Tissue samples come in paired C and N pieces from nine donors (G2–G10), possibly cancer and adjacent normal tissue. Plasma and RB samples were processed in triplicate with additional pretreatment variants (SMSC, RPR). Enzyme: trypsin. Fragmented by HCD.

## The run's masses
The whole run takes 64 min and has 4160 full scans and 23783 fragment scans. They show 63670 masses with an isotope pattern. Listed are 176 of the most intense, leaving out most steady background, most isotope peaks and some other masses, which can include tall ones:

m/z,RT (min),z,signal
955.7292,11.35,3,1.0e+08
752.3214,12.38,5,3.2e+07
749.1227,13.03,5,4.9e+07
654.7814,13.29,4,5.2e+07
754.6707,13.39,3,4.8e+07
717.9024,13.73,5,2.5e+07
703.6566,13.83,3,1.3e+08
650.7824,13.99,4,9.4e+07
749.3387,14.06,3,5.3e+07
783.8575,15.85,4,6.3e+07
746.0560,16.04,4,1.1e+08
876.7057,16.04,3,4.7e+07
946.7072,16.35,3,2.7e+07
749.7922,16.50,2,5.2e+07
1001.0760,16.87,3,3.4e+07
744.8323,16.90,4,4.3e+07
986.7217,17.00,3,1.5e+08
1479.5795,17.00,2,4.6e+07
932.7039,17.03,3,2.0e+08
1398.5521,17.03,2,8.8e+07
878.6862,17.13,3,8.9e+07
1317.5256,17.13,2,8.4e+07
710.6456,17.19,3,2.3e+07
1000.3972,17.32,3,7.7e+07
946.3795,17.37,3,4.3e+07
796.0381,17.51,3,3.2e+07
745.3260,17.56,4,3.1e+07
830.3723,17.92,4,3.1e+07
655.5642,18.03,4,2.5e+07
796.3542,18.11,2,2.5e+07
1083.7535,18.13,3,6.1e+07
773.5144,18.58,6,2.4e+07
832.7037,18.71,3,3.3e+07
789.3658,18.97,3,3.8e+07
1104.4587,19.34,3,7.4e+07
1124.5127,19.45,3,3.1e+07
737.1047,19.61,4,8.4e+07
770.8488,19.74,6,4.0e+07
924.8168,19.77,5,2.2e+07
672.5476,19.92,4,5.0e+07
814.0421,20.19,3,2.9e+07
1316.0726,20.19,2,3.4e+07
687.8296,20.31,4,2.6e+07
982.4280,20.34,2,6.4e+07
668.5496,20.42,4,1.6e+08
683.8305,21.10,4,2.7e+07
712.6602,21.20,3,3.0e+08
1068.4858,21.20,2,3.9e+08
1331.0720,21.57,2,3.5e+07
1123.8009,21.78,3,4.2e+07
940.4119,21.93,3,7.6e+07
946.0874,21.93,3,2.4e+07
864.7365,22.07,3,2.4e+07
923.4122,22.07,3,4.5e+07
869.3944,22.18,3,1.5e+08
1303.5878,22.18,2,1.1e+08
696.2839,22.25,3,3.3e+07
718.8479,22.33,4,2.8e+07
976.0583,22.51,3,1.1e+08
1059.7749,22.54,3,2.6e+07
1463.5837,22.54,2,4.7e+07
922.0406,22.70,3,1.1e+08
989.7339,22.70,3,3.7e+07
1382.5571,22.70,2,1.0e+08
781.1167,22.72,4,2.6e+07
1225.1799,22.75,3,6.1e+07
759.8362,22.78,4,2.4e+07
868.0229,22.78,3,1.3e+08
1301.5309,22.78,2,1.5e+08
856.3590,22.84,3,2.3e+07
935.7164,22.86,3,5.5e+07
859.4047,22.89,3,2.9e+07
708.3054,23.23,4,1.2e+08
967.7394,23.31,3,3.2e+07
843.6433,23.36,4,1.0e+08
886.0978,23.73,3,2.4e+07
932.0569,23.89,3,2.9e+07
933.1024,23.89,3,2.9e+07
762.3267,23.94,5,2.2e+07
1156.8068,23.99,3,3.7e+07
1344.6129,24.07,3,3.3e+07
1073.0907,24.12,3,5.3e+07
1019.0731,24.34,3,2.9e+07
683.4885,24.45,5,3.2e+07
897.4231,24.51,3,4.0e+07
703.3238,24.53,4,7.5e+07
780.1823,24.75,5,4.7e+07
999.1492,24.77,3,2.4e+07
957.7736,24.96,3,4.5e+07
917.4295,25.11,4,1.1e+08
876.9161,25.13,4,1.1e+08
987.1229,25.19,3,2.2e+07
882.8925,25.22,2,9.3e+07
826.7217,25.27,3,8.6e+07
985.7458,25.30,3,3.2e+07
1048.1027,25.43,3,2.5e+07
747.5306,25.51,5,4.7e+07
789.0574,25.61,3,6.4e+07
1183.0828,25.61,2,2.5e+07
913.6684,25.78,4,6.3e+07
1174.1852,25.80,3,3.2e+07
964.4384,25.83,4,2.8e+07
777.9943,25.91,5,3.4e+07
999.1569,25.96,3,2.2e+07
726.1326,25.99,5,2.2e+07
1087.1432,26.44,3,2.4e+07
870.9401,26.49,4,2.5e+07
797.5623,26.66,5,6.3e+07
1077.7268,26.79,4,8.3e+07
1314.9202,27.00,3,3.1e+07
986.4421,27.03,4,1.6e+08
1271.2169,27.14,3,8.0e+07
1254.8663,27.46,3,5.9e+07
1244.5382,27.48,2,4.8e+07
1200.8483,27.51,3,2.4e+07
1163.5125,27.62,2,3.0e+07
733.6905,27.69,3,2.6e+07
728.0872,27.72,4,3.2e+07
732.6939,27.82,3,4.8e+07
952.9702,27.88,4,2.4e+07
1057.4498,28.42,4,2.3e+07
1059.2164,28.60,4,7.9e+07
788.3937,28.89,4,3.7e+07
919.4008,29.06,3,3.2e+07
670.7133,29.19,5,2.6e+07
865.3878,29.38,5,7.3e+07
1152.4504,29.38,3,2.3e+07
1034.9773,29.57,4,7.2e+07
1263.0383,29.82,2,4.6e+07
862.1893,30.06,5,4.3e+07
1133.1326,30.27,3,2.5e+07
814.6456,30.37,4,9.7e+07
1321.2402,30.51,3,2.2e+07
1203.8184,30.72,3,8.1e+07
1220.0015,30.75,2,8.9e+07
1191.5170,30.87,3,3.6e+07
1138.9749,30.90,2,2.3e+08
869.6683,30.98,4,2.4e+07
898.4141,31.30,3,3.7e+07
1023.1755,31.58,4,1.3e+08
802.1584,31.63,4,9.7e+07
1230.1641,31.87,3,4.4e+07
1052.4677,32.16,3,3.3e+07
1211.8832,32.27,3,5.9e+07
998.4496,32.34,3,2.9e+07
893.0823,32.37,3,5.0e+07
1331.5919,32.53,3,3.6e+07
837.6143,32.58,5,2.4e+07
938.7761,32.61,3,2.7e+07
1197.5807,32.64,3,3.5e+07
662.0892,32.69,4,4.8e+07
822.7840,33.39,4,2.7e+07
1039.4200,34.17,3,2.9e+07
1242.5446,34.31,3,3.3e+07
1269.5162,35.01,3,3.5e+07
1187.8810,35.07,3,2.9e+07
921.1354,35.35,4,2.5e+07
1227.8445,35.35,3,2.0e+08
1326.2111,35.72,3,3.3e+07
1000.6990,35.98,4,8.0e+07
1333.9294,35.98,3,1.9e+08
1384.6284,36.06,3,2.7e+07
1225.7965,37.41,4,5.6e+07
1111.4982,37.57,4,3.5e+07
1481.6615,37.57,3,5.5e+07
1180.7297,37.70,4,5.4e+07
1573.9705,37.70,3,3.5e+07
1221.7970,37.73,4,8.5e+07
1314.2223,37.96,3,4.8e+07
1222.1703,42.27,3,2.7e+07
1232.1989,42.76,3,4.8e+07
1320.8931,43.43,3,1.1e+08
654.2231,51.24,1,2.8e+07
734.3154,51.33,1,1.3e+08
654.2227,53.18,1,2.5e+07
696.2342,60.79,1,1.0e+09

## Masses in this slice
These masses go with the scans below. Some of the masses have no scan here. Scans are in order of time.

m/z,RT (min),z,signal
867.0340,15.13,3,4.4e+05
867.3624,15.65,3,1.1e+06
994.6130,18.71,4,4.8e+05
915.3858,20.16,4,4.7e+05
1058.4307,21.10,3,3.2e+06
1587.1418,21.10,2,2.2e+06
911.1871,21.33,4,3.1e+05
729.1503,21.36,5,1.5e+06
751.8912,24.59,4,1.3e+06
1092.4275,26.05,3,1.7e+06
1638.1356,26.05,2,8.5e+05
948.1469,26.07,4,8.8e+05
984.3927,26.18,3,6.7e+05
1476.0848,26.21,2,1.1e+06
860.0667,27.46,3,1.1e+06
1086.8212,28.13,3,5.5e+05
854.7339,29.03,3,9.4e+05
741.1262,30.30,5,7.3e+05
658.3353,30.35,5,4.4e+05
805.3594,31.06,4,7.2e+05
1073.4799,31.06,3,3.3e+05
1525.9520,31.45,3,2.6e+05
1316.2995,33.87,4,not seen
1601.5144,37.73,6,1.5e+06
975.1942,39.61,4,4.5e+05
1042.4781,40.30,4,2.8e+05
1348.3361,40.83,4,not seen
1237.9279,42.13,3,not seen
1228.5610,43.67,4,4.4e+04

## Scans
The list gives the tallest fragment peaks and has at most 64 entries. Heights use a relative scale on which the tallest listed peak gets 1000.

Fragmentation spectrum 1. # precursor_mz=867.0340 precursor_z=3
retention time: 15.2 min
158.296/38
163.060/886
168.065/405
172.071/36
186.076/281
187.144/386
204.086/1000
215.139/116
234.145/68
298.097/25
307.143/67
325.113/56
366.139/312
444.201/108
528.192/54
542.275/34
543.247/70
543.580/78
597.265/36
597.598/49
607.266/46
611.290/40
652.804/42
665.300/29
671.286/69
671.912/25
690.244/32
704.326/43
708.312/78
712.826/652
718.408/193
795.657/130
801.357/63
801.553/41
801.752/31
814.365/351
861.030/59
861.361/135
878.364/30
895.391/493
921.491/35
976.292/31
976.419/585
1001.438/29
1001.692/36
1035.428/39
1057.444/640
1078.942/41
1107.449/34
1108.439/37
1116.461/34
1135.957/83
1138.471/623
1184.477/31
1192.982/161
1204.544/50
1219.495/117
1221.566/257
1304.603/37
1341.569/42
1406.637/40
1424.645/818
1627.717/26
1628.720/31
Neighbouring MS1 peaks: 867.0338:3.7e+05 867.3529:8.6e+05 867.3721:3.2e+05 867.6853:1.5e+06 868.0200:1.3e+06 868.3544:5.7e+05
Fragment ions: 187.144 (a2), 215.139 (b2), 234.145 (y2), 671.286 (y12++), 795.657 (y23+++), 861.030 (precursor-H2O+++), 861.361 (precursor-NH3+++), 878.364 (y16++), 1035.428 (y19++), 1078.942 (y20++), 1107.449 (y21++), 1116.461 (y10), 1135.957 (y22++), 1184.477 (y23-NH3++), 1192.982 (y23++), 1341.569 (y12)
Proposed peptide: TLNGGSDAQDGNQPQHNGESNEDSK (good, 90%)

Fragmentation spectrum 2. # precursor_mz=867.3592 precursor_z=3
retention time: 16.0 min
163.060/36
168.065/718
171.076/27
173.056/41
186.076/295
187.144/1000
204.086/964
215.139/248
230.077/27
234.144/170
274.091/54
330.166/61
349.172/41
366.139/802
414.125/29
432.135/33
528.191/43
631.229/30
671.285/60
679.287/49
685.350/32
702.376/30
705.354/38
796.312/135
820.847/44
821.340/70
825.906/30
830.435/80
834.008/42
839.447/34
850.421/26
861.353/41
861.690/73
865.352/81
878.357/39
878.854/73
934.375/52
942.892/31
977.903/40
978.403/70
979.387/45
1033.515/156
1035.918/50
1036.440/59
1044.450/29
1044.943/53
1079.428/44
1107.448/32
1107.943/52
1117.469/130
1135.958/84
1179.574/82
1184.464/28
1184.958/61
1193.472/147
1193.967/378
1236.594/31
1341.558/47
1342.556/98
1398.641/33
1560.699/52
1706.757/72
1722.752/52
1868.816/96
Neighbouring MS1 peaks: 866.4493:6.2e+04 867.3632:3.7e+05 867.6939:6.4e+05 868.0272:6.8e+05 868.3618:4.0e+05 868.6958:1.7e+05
Fragment ions: 187.144 (a2), 215.139 (b2), 234.144 (y2), 349.172 (y3), 671.285 (y12++), 679.287 (y6), 821.340 (y15++), 861.353 (precursor-H2O+++), 861.690 (precursor-NH3+++), 865.352 (y8), 878.854 (y16++), 934.375 (y17-NH3++), 978.403 (y18++), 979.387 (y9), 1035.918 (y19++), 1079.428 (y20++), 1107.943 (y21++), 1184.464 (y23-H2O++), 1184.958 (y23-NH3++), 1193.472 (y23++), 1193.967 (y23++ 13C), 1341.558 (y12)
Proposed peptide: TLNGGSDAQDGN(+0.98)QPQHNGESNEDSK (tentative, 50%); or TLN(+0.98)GGSDAQDGNQPQHNGESNEDSK (tentative, 40%)

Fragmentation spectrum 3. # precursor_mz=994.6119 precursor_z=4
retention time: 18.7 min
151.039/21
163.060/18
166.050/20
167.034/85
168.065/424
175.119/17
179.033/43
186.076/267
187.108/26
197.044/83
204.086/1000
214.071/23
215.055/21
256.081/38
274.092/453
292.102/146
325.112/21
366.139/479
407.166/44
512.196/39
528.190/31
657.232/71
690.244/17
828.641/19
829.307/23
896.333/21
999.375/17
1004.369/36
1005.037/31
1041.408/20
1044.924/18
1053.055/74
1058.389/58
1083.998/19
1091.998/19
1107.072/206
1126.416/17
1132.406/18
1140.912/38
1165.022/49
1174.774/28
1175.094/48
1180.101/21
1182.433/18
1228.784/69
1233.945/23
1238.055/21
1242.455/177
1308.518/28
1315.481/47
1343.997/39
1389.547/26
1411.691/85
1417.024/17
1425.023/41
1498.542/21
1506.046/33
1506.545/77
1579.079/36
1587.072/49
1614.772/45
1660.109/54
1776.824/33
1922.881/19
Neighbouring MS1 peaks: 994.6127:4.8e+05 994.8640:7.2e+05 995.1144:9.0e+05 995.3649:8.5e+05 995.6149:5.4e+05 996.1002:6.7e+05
Fragment ions: none
Proposed peptide: unassigned

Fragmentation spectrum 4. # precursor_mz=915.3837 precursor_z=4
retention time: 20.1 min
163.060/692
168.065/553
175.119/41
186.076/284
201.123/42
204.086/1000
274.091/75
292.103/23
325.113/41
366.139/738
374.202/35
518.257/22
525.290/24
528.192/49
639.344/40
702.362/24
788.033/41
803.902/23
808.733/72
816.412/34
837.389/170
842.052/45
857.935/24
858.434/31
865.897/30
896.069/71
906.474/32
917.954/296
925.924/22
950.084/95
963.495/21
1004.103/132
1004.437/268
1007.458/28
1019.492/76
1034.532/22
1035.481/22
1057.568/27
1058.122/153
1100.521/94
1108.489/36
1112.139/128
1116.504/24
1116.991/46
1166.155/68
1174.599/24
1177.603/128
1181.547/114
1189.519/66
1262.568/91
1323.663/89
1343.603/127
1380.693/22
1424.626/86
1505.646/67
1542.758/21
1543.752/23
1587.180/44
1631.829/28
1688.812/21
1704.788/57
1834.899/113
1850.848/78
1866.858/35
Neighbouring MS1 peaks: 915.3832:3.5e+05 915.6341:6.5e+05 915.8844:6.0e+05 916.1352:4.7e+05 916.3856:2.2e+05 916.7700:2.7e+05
Fragment ions: 168.065 (HexNAc-2H2O oxonium), 175.119 (y1), 186.076 (HexNAc-H2O oxonium), 201.123 (a2), 204.086 (HexNAc oxonium), 366.139 (HexHexNAc oxonium), 518.257 (y9++), 525.290 (y4), 528.192 (Hex2HexNAc oxonium), 702.362 (y13++), 788.033 (Y4+++), 816.412 (Y0++), 842.052 (Y5+++), 917.954 (Y1++), 1019.492 (Y2++), 1100.521 (Y3++), 1181.547 (Y4++), 1262.568 (Y5++), 1631.829 (Y0), 1834.899 (Y1)
Proposed peptide: DLGPTLANSTHHNVR, glycosylated (about 2027 Da of glycan, composition uncertain) (good, 90%)

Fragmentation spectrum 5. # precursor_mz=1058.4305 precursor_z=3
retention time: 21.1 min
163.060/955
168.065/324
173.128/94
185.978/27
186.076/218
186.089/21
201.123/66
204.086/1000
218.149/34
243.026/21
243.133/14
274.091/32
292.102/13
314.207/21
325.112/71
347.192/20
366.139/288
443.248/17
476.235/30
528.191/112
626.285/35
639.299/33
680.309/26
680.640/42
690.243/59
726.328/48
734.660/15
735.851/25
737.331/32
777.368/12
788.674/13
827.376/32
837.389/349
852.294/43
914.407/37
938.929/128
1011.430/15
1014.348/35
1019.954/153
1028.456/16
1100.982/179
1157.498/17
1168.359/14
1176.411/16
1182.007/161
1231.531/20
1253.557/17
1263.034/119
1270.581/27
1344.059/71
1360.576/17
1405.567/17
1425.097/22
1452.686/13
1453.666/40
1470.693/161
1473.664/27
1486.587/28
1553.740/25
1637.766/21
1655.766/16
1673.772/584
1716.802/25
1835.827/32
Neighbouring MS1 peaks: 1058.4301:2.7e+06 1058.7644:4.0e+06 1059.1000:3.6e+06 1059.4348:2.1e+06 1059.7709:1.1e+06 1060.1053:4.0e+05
Fragment ions: 168.065 (HexNAc-2H2O oxonium), 173.128 (a2), 186.076 (HexNAc-H2O oxonium), 201.123 (b2), 204.086 (HexNAc oxonium), 218.149 (y2), 243.133 (int. LE), 314.207 (b3), 347.192 (y3), 366.139 (HexHexNAc oxonium), 443.248 (b4), 476.235 (y4), 528.191 (Hex2HexNAc oxonium), 626.285 (Y2+++), 639.299 (y5), 680.309 (Y3+++), 680.640 (Y3+++ 13C), 726.328 (y6), 735.851 (Y0++), 827.376 (y7), 837.389 (Y1++), 914.407 (y8), 938.929 (Y2++), 1011.430 (y9-NH3), 1019.954 (Y3++), 1028.456 (y9), 1100.982 (Y4++), 1157.498 (y10), 1182.007 (Y5++), 1253.557 (b11), 1270.581 (y11), 1470.693 (Y0), 1673.772 (Y1)
Proposed peptide: TVLENSTSYEEAK, glycosylated (about 1703 Da of glycan, composition uncertain) (good, 90%)

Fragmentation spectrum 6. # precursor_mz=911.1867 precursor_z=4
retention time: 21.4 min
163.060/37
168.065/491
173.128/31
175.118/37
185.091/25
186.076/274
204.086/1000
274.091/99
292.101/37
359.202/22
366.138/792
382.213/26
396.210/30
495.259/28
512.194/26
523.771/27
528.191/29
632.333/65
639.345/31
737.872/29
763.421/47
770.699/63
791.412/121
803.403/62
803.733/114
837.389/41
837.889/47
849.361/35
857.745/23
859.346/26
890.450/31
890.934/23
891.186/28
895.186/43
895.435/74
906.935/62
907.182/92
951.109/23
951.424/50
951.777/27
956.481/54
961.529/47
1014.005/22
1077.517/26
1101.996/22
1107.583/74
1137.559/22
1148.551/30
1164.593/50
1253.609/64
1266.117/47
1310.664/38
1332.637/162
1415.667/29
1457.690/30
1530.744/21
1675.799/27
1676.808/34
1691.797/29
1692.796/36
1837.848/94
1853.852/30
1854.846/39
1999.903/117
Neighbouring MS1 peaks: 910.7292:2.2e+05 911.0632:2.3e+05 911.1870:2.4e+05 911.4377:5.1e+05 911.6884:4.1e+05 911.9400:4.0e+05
Fragment ions: 175.118 (y1), 185.091 (b2-H2O), 359.202 (b3), 396.210 (b7++), 495.259 (b9++), 523.771 (b10++), 632.333 (y6), 737.872 (b14++), 763.421 (a7), 770.699 (b21+++), 791.412 (b7), 895.186 (precursor-CH4SO++++), 895.435 (precursor-CH4SO++++ 13C), 906.935 (precursor-NH3++++), 907.182 (precursor-NH3++++ 13C), 951.109 (y27+++), 1077.517 (y10), 1148.551 (y11), 1332.637 (y13), 1415.667 (y14-CH4SO)
Proposed peptide: TTRPTPHPTGAQTQTTFTTHM(+15.99)PSASTEQPTATSR (good, 85%); or other (speculative, 15%)

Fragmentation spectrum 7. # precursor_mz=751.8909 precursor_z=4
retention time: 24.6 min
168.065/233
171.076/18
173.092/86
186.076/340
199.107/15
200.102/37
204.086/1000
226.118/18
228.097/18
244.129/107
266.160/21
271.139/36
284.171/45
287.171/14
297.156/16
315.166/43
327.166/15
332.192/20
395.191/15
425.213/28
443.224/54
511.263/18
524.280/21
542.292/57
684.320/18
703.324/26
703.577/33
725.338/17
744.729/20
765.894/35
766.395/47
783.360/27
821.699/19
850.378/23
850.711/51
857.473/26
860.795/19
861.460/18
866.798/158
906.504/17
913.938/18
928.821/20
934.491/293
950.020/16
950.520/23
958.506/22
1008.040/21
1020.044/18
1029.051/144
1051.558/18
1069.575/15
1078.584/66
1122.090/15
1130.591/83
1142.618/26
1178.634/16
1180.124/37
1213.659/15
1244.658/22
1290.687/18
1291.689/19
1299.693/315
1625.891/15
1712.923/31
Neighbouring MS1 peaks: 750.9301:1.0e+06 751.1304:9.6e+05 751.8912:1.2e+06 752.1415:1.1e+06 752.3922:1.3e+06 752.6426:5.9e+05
Fragment ions: none
Proposed peptide: unassigned

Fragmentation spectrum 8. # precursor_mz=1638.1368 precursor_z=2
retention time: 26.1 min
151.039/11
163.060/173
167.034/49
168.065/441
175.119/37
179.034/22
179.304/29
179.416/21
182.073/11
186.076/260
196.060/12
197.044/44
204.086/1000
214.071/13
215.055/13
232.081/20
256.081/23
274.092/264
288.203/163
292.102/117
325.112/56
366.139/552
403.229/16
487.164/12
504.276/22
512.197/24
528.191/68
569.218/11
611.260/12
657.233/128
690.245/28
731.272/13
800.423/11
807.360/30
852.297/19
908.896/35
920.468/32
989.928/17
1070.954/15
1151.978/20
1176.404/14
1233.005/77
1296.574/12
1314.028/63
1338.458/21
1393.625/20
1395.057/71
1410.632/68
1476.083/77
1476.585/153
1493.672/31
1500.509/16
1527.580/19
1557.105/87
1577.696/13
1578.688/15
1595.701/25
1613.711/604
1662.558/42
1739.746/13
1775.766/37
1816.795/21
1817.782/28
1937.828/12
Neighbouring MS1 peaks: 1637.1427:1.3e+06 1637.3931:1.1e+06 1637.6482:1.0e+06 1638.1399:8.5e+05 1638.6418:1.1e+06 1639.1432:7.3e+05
Fragment ions: 168.065 (HexNAc-2H2O oxonium), 175.119 (y1), 186.076 (HexNAc-H2O oxonium), 204.086 (HexNAc oxonium), 288.203 (y2), 366.139 (HexHexNAc oxonium), 403.229 (y3), 504.276 (y4), 528.191 (Hex2HexNAc oxonium), 807.360 (Y1++), 908.896 (Y2++), 989.928 (Y3++), 1070.954 (Y4++), 1151.978 (Y5++), 1410.632 (Y0), 1613.711 (Y1), 1816.795 (Y2)
Proposed peptide: MSVC(+57.02)TDNVTDLR plus an N-glycan near 1865 Da; its composition is open (good, 90%)

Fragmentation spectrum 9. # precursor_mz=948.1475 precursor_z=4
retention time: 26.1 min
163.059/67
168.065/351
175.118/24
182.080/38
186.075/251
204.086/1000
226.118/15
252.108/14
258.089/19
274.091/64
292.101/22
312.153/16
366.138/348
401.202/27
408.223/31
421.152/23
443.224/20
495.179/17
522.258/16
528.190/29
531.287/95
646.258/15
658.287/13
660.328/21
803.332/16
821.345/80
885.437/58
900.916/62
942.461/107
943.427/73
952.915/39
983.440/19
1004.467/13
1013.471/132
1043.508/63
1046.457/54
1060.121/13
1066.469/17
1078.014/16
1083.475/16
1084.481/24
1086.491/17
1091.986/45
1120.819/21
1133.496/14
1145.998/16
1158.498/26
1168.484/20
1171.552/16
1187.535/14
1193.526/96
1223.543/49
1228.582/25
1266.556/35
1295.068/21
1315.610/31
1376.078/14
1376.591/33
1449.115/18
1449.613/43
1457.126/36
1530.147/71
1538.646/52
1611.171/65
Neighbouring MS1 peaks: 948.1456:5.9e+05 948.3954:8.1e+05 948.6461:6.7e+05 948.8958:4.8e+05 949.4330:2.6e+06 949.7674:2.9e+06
Fragment ions: 168.065 (HexNAc-2H2O oxonium), 186.075 (HexNAc-H2O oxonium), 204.086 (HexNAc oxonium), 252.108 (b2), 366.138 (HexHexNAc oxonium), 408.223 (y4), 495.179 (b4-H2O), 528.190 (Hex2HexNAc oxonium), 1086.491 (y9), 1091.986 (Y0++), 1187.535 (y10), 1193.526 (Y1++), 1266.556 (Y1+Fuc++), 1295.068 (Y2++), 1315.610 (y11), 1376.078 (Y3++), 1376.591 (Y3++ 13C), 1457.126 (Y4++)
Proposed peptide: NHTC(+57.02)NLQQTC(+57.02)YNLQGGFK plus an N-glycan near 1607 Da; its composition is open (good, 90%)

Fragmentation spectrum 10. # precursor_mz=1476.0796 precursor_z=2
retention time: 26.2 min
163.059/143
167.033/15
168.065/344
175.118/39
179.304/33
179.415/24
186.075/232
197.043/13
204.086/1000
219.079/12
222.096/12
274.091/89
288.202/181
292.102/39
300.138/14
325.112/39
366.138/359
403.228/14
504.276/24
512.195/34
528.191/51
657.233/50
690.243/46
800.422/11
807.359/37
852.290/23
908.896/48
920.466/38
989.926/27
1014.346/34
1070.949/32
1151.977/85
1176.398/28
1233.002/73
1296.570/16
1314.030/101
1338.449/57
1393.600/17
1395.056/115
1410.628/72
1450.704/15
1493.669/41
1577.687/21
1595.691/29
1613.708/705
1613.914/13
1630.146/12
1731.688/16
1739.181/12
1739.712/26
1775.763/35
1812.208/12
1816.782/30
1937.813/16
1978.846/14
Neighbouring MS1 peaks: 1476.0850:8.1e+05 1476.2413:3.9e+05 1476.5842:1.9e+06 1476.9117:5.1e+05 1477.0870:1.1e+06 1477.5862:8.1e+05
Fragment ions: 168.065 (HexNAc-2H2O oxonium), 175.118 (y1), 186.075 (HexNAc-H2O oxonium), 204.086 (HexNAc oxonium), 219.079 (b2), 288.202 (y2), 300.138 (b3-H2O), 366.138 (HexHexNAc oxonium), 403.228 (y3), 504.276 (y4), 528.191 (Hex2HexNAc oxonium), 807.359 (Y1++), 908.896 (Y2++), 989.926 (Y3++), 1070.949 (Y4++), 1151.977 (Y5++), 1410.628 (Y0), 1613.708 (Y1), 1816.782 (Y2), 1978.846 (Y3)
Proposed peptide: MSVC(+57.02)TDNVTDLR, glycosylated (about 1541 Da of glycan, composition uncertain) (good, 90%)

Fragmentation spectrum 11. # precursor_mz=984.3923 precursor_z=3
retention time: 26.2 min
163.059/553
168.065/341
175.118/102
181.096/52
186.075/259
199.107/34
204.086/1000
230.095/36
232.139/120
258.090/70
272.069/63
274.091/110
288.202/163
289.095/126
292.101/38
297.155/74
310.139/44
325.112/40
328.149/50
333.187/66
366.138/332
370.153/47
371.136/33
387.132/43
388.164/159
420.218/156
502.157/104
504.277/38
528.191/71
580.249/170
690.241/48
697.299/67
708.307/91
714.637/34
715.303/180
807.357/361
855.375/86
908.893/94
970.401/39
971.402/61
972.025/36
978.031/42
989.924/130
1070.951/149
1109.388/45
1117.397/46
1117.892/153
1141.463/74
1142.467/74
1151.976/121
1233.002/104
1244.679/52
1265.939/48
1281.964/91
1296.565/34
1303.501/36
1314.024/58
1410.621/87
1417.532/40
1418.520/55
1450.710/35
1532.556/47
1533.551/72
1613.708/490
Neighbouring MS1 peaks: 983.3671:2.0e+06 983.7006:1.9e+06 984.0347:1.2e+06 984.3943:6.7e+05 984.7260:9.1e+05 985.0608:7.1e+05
Fragment ions: 168.065 (HexNAc-2H2O oxonium), 175.118 (y1), 186.075 (HexNAc-H2O oxonium), 204.086 (HexNAc oxonium), 288.202 (y2), 366.138 (HexHexNAc oxonium), 504.277 (y4), 528.191 (Hex2HexNAc oxonium), 807.357 (Y1++), 908.893 (Y2++), 989.924 (Y3++), 1070.951 (Y4++), 1151.976 (Y5++), 1410.621 (Y0), 1613.708 (Y1)
Proposed peptide: MSVC(+57.02)TDNVTDLR carrying about 1541 Da of N-glycan of unsettled composition (good, 90%)

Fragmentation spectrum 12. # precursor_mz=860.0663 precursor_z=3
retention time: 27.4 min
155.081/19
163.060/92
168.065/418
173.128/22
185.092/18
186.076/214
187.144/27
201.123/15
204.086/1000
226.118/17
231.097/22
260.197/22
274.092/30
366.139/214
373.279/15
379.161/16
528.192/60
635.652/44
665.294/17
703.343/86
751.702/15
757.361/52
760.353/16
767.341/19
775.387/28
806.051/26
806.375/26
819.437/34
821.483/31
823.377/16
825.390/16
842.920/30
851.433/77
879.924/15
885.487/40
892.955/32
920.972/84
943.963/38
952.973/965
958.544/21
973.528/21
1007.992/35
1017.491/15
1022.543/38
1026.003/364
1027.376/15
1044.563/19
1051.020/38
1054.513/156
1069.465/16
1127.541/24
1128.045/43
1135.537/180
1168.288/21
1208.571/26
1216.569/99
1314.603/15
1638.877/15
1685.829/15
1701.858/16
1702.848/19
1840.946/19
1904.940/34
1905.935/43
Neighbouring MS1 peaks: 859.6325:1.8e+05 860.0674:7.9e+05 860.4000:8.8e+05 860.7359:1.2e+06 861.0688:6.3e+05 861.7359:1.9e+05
Fragment ions: 168.065 (HexNAc-2H2O oxonium), 186.076 (HexNAc-H2O oxonium), 187.144 (y3++), 204.086 (HexNAc oxonium), 260.197 (y2), 366.139 (HexHexNAc oxonium), 373.279 (y3), 379.161 (b3), 528.192 (Hex2HexNAc oxonium), 635.652 (Y1+++), 665.294 (b11++), 703.343 (Y2+++), 757.361 (Y3+++), 821.483 (y7-CH4SO), 851.433 (Y0++), 885.487 (y7), 952.973 (Y1++), 958.544 (y8-CH4SO), 1022.543 (y8), 1026.003 (Y1+Fuc++), 1054.513 (Y2++), 1069.465 (b9), 1127.541 (Y2+Fuc++), 1128.045 (Y2+Fuc++ 13C), 1135.537 (Y3++), 1216.569 (Y4++), 1701.858 (Y0), 1702.848 (Y0 13C), 1904.940 (Y1), 1905.935 (Y1 13C)
Proposed peptide: YN(+876.32)TSTLHHDIM(+15.99)LLK (good, 90%)

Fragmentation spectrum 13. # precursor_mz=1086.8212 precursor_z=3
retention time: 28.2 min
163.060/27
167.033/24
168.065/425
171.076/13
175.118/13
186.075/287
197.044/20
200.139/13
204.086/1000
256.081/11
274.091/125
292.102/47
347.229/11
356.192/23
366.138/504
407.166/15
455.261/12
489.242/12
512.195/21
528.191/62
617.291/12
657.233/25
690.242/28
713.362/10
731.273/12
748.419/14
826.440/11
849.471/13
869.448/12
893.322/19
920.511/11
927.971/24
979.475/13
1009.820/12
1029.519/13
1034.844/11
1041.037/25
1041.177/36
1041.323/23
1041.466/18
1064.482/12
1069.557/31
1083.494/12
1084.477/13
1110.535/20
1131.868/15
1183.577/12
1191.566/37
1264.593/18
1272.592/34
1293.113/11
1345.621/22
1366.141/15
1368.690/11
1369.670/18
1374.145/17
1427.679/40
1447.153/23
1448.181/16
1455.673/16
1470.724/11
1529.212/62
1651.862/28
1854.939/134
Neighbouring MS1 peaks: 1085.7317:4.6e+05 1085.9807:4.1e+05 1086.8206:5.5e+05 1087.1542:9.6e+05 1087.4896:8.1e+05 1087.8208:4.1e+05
Fragment ions: 168.065 (HexNAc-2H2O oxonium), 186.075 (HexNAc-H2O oxonium), 200.139 (a2), 204.086 (HexNAc oxonium), 347.229 (y3), 356.192 (b3), 366.138 (HexHexNAc oxonium), 455.261 (b4), 512.195 (HexHexNAcFuc oxonium), 528.191 (Hex2HexNAc oxonium), 748.419 (y7), 826.440 (Y0++), 849.471 (y8), 920.511 (y9), 927.971 (Y1++), 1029.519 (Y2++), 1110.535 (Y3++), 1191.566 (Y4++), 1272.592 (Y5++), 1651.862 (Y0), 1854.939 (Y1)
Proposed peptide: NLQVYNATSNSLTVK with an N-glycan of about 1607 Da, composition not settled (good, 90%)

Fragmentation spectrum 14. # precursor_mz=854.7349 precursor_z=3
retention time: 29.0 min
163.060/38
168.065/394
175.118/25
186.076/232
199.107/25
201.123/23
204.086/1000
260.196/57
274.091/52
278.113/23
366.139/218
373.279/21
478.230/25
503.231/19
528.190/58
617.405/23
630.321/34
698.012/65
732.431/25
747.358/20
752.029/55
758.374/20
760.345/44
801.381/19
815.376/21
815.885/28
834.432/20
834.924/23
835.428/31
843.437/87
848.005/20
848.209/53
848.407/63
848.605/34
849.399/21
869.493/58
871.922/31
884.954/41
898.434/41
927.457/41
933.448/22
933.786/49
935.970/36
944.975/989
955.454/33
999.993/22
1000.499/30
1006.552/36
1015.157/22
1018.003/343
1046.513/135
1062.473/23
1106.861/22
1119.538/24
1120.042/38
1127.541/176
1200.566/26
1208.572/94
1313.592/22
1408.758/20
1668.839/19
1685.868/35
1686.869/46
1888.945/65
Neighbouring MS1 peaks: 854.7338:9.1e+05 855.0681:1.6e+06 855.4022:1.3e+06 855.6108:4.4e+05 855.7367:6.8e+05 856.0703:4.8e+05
Fragment ions: 168.065 (HexNAc-2H2O oxonium), 186.076 (HexNAc-H2O oxonium), 204.086 (HexNAc oxonium), 260.196 (y2), 278.113 (b2), 366.139 (HexHexNAc oxonium), 373.279 (y3), 503.231 (int. LHHD), 528.190 (Hex2HexNAc oxonium), 617.405 (y5), 630.321 (Y1+++), 698.012 (Y2+++), 732.431 (y6), 752.029 (Y3+++), 843.437 (Y0++), 869.493 (y7), 944.975 (Y1++), 1006.552 (y8), 1018.003 (Y1+Fuc++), 1046.513 (Y2++), 1119.538 (Y2+Fuc++), 1120.042 (Y2+Fuc++ 13C), 1127.541 (Y3++), 1208.572 (Y4++), 1313.592 (b11), 1408.758 (y12), 1685.868 (Y0), 1686.869 (Y0 13C), 1888.945 (Y1)
Proposed peptide: YN(+876.32)TSTLHHDIMLLK (good, 90%)

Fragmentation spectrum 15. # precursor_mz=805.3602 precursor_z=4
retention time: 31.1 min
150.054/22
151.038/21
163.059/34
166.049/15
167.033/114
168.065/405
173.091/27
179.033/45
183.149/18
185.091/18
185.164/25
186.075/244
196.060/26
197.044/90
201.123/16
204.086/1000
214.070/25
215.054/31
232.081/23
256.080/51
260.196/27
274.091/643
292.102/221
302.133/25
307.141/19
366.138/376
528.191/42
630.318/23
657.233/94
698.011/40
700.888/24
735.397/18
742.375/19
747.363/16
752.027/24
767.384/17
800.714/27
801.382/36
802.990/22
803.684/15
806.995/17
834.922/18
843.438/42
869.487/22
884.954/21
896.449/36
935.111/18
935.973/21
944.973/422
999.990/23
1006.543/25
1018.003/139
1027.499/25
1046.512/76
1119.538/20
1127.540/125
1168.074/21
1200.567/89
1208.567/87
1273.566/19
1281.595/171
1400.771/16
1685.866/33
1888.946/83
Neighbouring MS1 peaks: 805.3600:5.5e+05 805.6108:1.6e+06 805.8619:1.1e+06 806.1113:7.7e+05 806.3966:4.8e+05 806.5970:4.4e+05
Fragment ions: 168.065 (HexNAc-2H2O oxonium), 186.075 (HexNAc-H2O oxonium), 204.086 (HexNAc oxonium), 260.196 (y2), 274.091 (NeuAc-H2O oxonium), 292.102 (NeuAc oxonium), 366.138 (HexHexNAc oxonium), 528.191 (Hex2HexNAc oxonium), 630.318 (Y1+++), 657.233 (HexHexNAcNeuAc oxonium), 698.011 (Y2+++), 752.027 (Y3+++), 843.438 (Y0++), 869.487 (y7), 944.973 (Y1++), 1006.543 (y8), 1018.003 (Y1+Fuc++), 1046.512 (Y2++), 1119.538 (Y2+Fuc++), 1127.540 (Y3++), 1208.567 (Y4++), 1685.866 (Y0), 1888.946 (Y1)
Proposed peptide: YN(+1532.55)TSTLHHDIMLLK (good, 90%)

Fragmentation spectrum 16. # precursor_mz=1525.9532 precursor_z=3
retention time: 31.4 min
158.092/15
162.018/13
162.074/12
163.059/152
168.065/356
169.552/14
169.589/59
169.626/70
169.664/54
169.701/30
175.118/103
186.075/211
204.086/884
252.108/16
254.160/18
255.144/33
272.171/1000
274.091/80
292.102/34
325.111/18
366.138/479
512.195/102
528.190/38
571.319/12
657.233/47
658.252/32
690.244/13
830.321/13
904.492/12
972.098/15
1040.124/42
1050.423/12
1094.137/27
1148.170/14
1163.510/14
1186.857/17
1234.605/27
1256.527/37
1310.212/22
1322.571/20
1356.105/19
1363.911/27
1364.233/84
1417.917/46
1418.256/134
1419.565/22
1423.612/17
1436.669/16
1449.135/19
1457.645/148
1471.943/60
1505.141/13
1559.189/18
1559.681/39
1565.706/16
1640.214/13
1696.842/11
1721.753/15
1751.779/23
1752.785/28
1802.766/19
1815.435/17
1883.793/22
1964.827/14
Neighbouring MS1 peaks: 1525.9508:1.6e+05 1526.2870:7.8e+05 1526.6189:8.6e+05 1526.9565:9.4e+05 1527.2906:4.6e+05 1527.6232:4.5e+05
Fragment ions: 158.092 (y1-NH3), 168.065 (HexNAc-2H2O oxonium), 175.118 (y1), 186.075 (HexNAc-H2O oxonium), 204.086 (HexNAc oxonium), 252.108 (b2), 254.160 (y2-H2O), 255.144 (y2-NH3), 272.171 (y2), 366.138 (HexHexNAc oxonium), 528.190 (Hex2HexNAc oxonium), 571.319 (y5), 830.321 (b7-NH3), 904.492 (y8), 972.098 (Y1+++), 1234.605 (y11), 1356.105 (Y0++), 1436.669 (y13), 1457.645 (Y1++), 1559.189 (Y2++), 1559.681 (Y2++ 13C), 1565.706 (y14), 1640.214 (Y3++), 1751.779 (y15), 1752.785 (y15 13C)
Proposed peptide: HNNDTQHIWESDSNEFSVIADPR, glycosylated (about 1865 Da of glycan, composition uncertain) (good, 90%)

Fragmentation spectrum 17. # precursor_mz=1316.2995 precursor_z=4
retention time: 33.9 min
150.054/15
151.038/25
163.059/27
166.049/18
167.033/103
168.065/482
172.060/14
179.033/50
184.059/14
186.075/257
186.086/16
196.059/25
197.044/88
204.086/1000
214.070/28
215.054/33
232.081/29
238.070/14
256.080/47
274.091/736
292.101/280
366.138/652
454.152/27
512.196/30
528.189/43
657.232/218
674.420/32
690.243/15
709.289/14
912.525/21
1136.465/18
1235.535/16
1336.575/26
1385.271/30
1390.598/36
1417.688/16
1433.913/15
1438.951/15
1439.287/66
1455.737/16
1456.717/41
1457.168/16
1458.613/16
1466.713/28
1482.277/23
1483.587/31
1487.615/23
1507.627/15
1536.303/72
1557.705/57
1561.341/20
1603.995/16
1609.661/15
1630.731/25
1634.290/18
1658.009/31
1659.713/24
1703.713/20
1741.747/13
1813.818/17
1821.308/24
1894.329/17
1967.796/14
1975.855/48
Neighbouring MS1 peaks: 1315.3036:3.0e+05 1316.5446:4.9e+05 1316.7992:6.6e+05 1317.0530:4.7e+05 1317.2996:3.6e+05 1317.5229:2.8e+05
Fragment ions: none
Proposed peptide: no confident match

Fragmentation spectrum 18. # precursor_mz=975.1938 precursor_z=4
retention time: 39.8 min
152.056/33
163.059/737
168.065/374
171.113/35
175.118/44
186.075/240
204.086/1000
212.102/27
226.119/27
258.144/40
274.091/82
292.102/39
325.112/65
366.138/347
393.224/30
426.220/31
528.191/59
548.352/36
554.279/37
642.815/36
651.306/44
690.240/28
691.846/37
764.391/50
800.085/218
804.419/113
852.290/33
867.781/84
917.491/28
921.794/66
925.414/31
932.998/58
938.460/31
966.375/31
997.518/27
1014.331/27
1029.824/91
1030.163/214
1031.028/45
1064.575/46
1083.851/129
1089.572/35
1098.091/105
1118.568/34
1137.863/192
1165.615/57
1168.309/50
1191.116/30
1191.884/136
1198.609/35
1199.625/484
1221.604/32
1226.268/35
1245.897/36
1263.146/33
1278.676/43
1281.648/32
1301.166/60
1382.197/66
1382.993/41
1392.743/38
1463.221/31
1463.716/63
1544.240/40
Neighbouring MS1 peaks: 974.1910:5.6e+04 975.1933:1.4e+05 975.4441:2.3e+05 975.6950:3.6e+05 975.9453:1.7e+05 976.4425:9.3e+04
Fragment ions: 168.065 (HexNAc-2H2O oxonium), 171.113 (b2), 175.118 (y1), 186.075 (HexNAc-H2O oxonium), 204.086 (HexNAc oxonium), 258.144 (b3), 366.138 (HexHexNAc oxonium), 426.220 (y3), 528.191 (Hex2HexNAc oxonium), 554.279 (y4), 800.085 (Y1+++), 804.419 (y6), 867.781 (Y2+++), 917.491 (y7), 921.794 (Y3+++), 1029.824 (Y5+++), 1030.163 (Y5+++ 13C), 1064.575 (y8), 1098.091 (Y0++), 1165.615 (y9), 1199.625 (Y1++), 1278.676 (b12), 1301.166 (Y2++), 1382.197 (Y3++), 1392.743 (y11), 1463.221 (Y4++), 1463.716 (Y4++ 13C), 1544.240 (Y5++)
Proposed peptide: LGSFEGLVNLTFIHLQHNR plus an N-glycan near 1703 Da; its composition is open (good, 90%)

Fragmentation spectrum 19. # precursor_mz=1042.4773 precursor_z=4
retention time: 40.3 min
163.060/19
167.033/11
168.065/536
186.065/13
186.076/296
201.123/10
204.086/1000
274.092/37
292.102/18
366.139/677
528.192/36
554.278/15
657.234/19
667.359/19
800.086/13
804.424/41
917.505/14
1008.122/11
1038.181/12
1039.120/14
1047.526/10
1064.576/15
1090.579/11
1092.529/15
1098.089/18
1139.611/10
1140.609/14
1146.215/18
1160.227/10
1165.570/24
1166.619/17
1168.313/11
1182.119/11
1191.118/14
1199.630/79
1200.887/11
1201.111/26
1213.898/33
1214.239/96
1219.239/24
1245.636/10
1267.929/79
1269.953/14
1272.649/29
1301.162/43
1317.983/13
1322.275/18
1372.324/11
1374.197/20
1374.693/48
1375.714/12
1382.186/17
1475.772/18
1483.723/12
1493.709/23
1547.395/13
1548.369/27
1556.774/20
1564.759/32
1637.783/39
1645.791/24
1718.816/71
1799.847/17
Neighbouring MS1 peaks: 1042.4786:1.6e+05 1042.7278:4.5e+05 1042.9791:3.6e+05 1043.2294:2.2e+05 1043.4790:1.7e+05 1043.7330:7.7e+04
Fragment ions: 168.065 (HexNAc-2H2O oxonium), 186.076 (HexNAc-H2O oxonium), 204.086 (HexNAc oxonium), 366.139 (HexHexNAc oxonium), 528.192 (Hex2HexNAc oxonium), 554.278 (y4), 667.359 (y5), 800.086 (Y1+++), 804.424 (y6), 917.505 (y7), 1064.576 (y8), 1098.089 (Y0++), 1199.630 (Y1++), 1272.649 (Y1+Fuc++), 1301.162 (Y2++), 1374.197 (Y2+Fuc++), 1374.693 (Y2+Fuc++ 13C), 1375.714 (y11-NH3), 1382.186 (Y3++)
Proposed peptide: LGSFEGLVNLTFIHLQHNR carrying about 1972 Da of N-glycan of unsettled composition (good, 90%)

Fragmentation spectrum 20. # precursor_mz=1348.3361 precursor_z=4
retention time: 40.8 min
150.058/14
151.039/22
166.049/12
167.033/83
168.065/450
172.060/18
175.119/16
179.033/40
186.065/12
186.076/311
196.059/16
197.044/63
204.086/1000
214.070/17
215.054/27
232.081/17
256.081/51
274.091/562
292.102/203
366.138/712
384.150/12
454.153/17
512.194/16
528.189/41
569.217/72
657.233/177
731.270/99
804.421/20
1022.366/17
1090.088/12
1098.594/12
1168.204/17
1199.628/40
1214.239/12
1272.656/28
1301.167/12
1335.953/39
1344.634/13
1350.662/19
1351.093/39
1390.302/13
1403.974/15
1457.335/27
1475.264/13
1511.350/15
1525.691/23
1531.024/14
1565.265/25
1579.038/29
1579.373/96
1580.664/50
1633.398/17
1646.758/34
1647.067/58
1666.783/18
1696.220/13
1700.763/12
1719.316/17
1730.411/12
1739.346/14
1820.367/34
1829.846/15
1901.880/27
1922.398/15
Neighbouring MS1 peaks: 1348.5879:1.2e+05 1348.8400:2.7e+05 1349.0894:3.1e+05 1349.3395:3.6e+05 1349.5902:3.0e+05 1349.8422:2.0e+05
Fragment ions: none
Proposed peptide: no confident match

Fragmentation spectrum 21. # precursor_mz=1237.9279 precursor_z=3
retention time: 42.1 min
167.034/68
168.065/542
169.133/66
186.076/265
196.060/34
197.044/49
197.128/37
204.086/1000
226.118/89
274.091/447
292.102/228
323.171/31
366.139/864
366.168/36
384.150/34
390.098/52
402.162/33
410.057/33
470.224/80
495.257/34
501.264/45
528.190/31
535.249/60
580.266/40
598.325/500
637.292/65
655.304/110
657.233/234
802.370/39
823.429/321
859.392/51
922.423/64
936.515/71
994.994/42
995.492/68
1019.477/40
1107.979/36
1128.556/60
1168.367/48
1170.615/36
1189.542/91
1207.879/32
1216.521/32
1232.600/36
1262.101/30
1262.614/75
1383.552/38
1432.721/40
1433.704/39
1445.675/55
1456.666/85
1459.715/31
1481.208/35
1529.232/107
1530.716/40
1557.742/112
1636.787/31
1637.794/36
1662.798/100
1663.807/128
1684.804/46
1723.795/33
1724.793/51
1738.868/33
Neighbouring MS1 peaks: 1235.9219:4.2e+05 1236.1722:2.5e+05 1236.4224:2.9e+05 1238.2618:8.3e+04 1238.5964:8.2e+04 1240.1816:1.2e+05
Fragment ions: 226.118 (int. AGP), 323.171 (int. PQP), 384.150 (b5-H2O), 402.162 (b5), 495.257 (int. FSFL), 501.264 (y4), 535.249 (int. PP(+15.99)GPP(+15.99)G), 580.266 (b7-H2O), 598.325 (y5), 637.292 (b8-H2O), 655.304 (b8), 823.429 (y7), 922.423 (b11), 936.515 (y8), 994.994 (y18++), 995.492 (y18++ 13C), 1019.477 (b12), 1128.556 (y21++), 1170.615 (y10), 1189.542 (b14), 1262.101 (y24++), 1262.614 (y24++ 13C), 1432.721 (y12), 1456.666 (b17), 1529.232 (y30++), 1557.742 (y31++), 1636.787 (y14), 1637.794 (y14 13C), 1723.795 (b20), 1724.793 (b20 13C)
Proposed peptide: TGDAGPVGPP(+15.99)GPP(+15.99)GPP(+15.99)GPP(+15.99)GPPSAGFDFSFLPQPPQEK (speculative, 35%); or other (fair, 65%)

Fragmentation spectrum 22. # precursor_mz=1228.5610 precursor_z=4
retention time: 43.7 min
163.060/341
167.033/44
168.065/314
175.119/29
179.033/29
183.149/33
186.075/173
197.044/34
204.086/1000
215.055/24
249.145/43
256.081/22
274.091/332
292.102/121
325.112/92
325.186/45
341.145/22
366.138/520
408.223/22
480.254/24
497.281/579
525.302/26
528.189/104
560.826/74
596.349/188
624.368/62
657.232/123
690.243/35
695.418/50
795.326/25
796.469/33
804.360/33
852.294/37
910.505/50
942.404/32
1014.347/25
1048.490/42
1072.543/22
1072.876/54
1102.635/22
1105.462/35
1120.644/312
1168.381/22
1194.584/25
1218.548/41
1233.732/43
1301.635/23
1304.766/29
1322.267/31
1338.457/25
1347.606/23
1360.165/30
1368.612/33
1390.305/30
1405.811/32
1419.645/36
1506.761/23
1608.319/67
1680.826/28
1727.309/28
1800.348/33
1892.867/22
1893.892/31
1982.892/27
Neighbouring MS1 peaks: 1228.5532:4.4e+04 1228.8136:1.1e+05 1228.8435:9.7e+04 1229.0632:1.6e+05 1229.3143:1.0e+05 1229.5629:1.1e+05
Fragment ions: 168.065 (HexNAc-2H2O oxonium), 175.119 (y1), 186.075 (HexNAc-H2O oxonium), 204.086 (HexNAc oxonium), 249.145 (y4++), 325.186 (int. PLN), 341.145 (int. PQD), 366.138 (HexHexNAc oxonium), 480.254 (y4-NH3), 497.281 (y4), 525.302 (int. PLNTV), 528.189 (Hex2HexNAc oxonium), 560.826 (y10++), 596.349 (y5), 624.368 (int. PLNTVV), 695.418 (y6), 795.326 (b6), 796.469 (y7), 910.505 (y8), 942.404 (b7), 1072.543 (Y1+++), 1072.876 (Y1+++ 13C), 1102.635 (y10-H2O), 1105.462 (b8), 1120.644 (y10), 1218.548 (b9), 1233.732 (y11), 1304.766 (y12), 1405.811 (y13), 1506.761 (Y0++), 1608.319 (Y1++), 1892.867 (b15)
Proposed peptide: YPQDYQFYIQNFTALPLNTVVPPQR, glycosylated (about 1899 Da of glycan, composition uncertain) (good, 90%)

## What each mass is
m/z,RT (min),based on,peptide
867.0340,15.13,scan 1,TLNGGSDAQDGNQPQHNGESNEDSK
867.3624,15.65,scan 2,TLNGGSDAQDGN(+0.98)QPQHNGESNEDSK (site uncertain)
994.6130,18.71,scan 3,unassigned
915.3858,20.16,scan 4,"DLGPTLANSTHHNVR, glycosylated (about 2027 Da of glycan, composition uncertain)"
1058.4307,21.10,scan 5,"TVLENSTSYEEAK, glycosylated (about 1703 Da of glycan, composition uncertain)"
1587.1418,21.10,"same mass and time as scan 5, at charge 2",TVLENSTSYEEAK carrying about 1703 Da of N-glycan of unsettled composition
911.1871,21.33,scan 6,TTRPTPHPTGAQTQTTFTTHM(+15.99)PSASTEQPTATSR
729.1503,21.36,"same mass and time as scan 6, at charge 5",TTRPTPHPTGAQTQTTFTTHM(+15.99)PSASTEQPTATSR
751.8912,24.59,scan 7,unassigned
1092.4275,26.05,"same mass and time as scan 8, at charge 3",MSVC(+57.02)TDNVTDLR carrying about 1865 Da of N-glycan of unsettled composition
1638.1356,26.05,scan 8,"MSVC(+57.02)TDNVTDLR, glycosylated (about 1865 Da of glycan, composition uncertain)"
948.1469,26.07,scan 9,"NHTC(+57.02)NLQQTC(+57.02)YNLQGGFK, glycosylated (about 1607 Da of glycan, composition uncertain)"
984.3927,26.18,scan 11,"MSVC(+57.02)TDNVTDLR with an N-glycan of about 1541 Da, composition not settled"
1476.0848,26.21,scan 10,"MSVC(+57.02)TDNVTDLR, glycosylated (about 1541 Da of glycan, composition uncertain)"
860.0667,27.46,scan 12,YN(+876.32)TSTLHHDIM(+15.99)LLK
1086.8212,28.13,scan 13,"NLQVYNATSNSLTVK with an N-glycan of about 1607 Da, composition not settled"
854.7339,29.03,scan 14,YN(+876.32)TSTLHHDIMLLK
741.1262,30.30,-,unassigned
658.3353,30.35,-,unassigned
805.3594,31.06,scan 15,YN(+1532.55)TSTLHHDIMLLK
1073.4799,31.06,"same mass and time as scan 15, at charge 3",YN(+1532.55)TSTLHHDIMLLK
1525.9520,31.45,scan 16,"HNNDTQHIWESDSNEFSVIADPR, glycosylated (about 1865 Da of glycan, composition uncertain)"
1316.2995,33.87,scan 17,unassigned
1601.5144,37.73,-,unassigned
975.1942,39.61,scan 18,"LGSFEGLVNLTFIHLQHNR with an N-glycan of about 1703 Da, composition not settled"
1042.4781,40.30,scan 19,LGSFEGLVNLTFIHLQHNR plus an N-glycan near 1972 Da; its composition is open
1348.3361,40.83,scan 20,unassigned
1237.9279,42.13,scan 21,TGDAGPVGPP(+15.99)GPP(+15.99)GPP(+15.99)GPP(+15.99)GPPSAGFDFSFLPQPPQEK (only a guess)
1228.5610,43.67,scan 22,YPQDYQFYIQNFTALPLNTVVPPQR plus an N-glycan near 1899 Da; its composition is open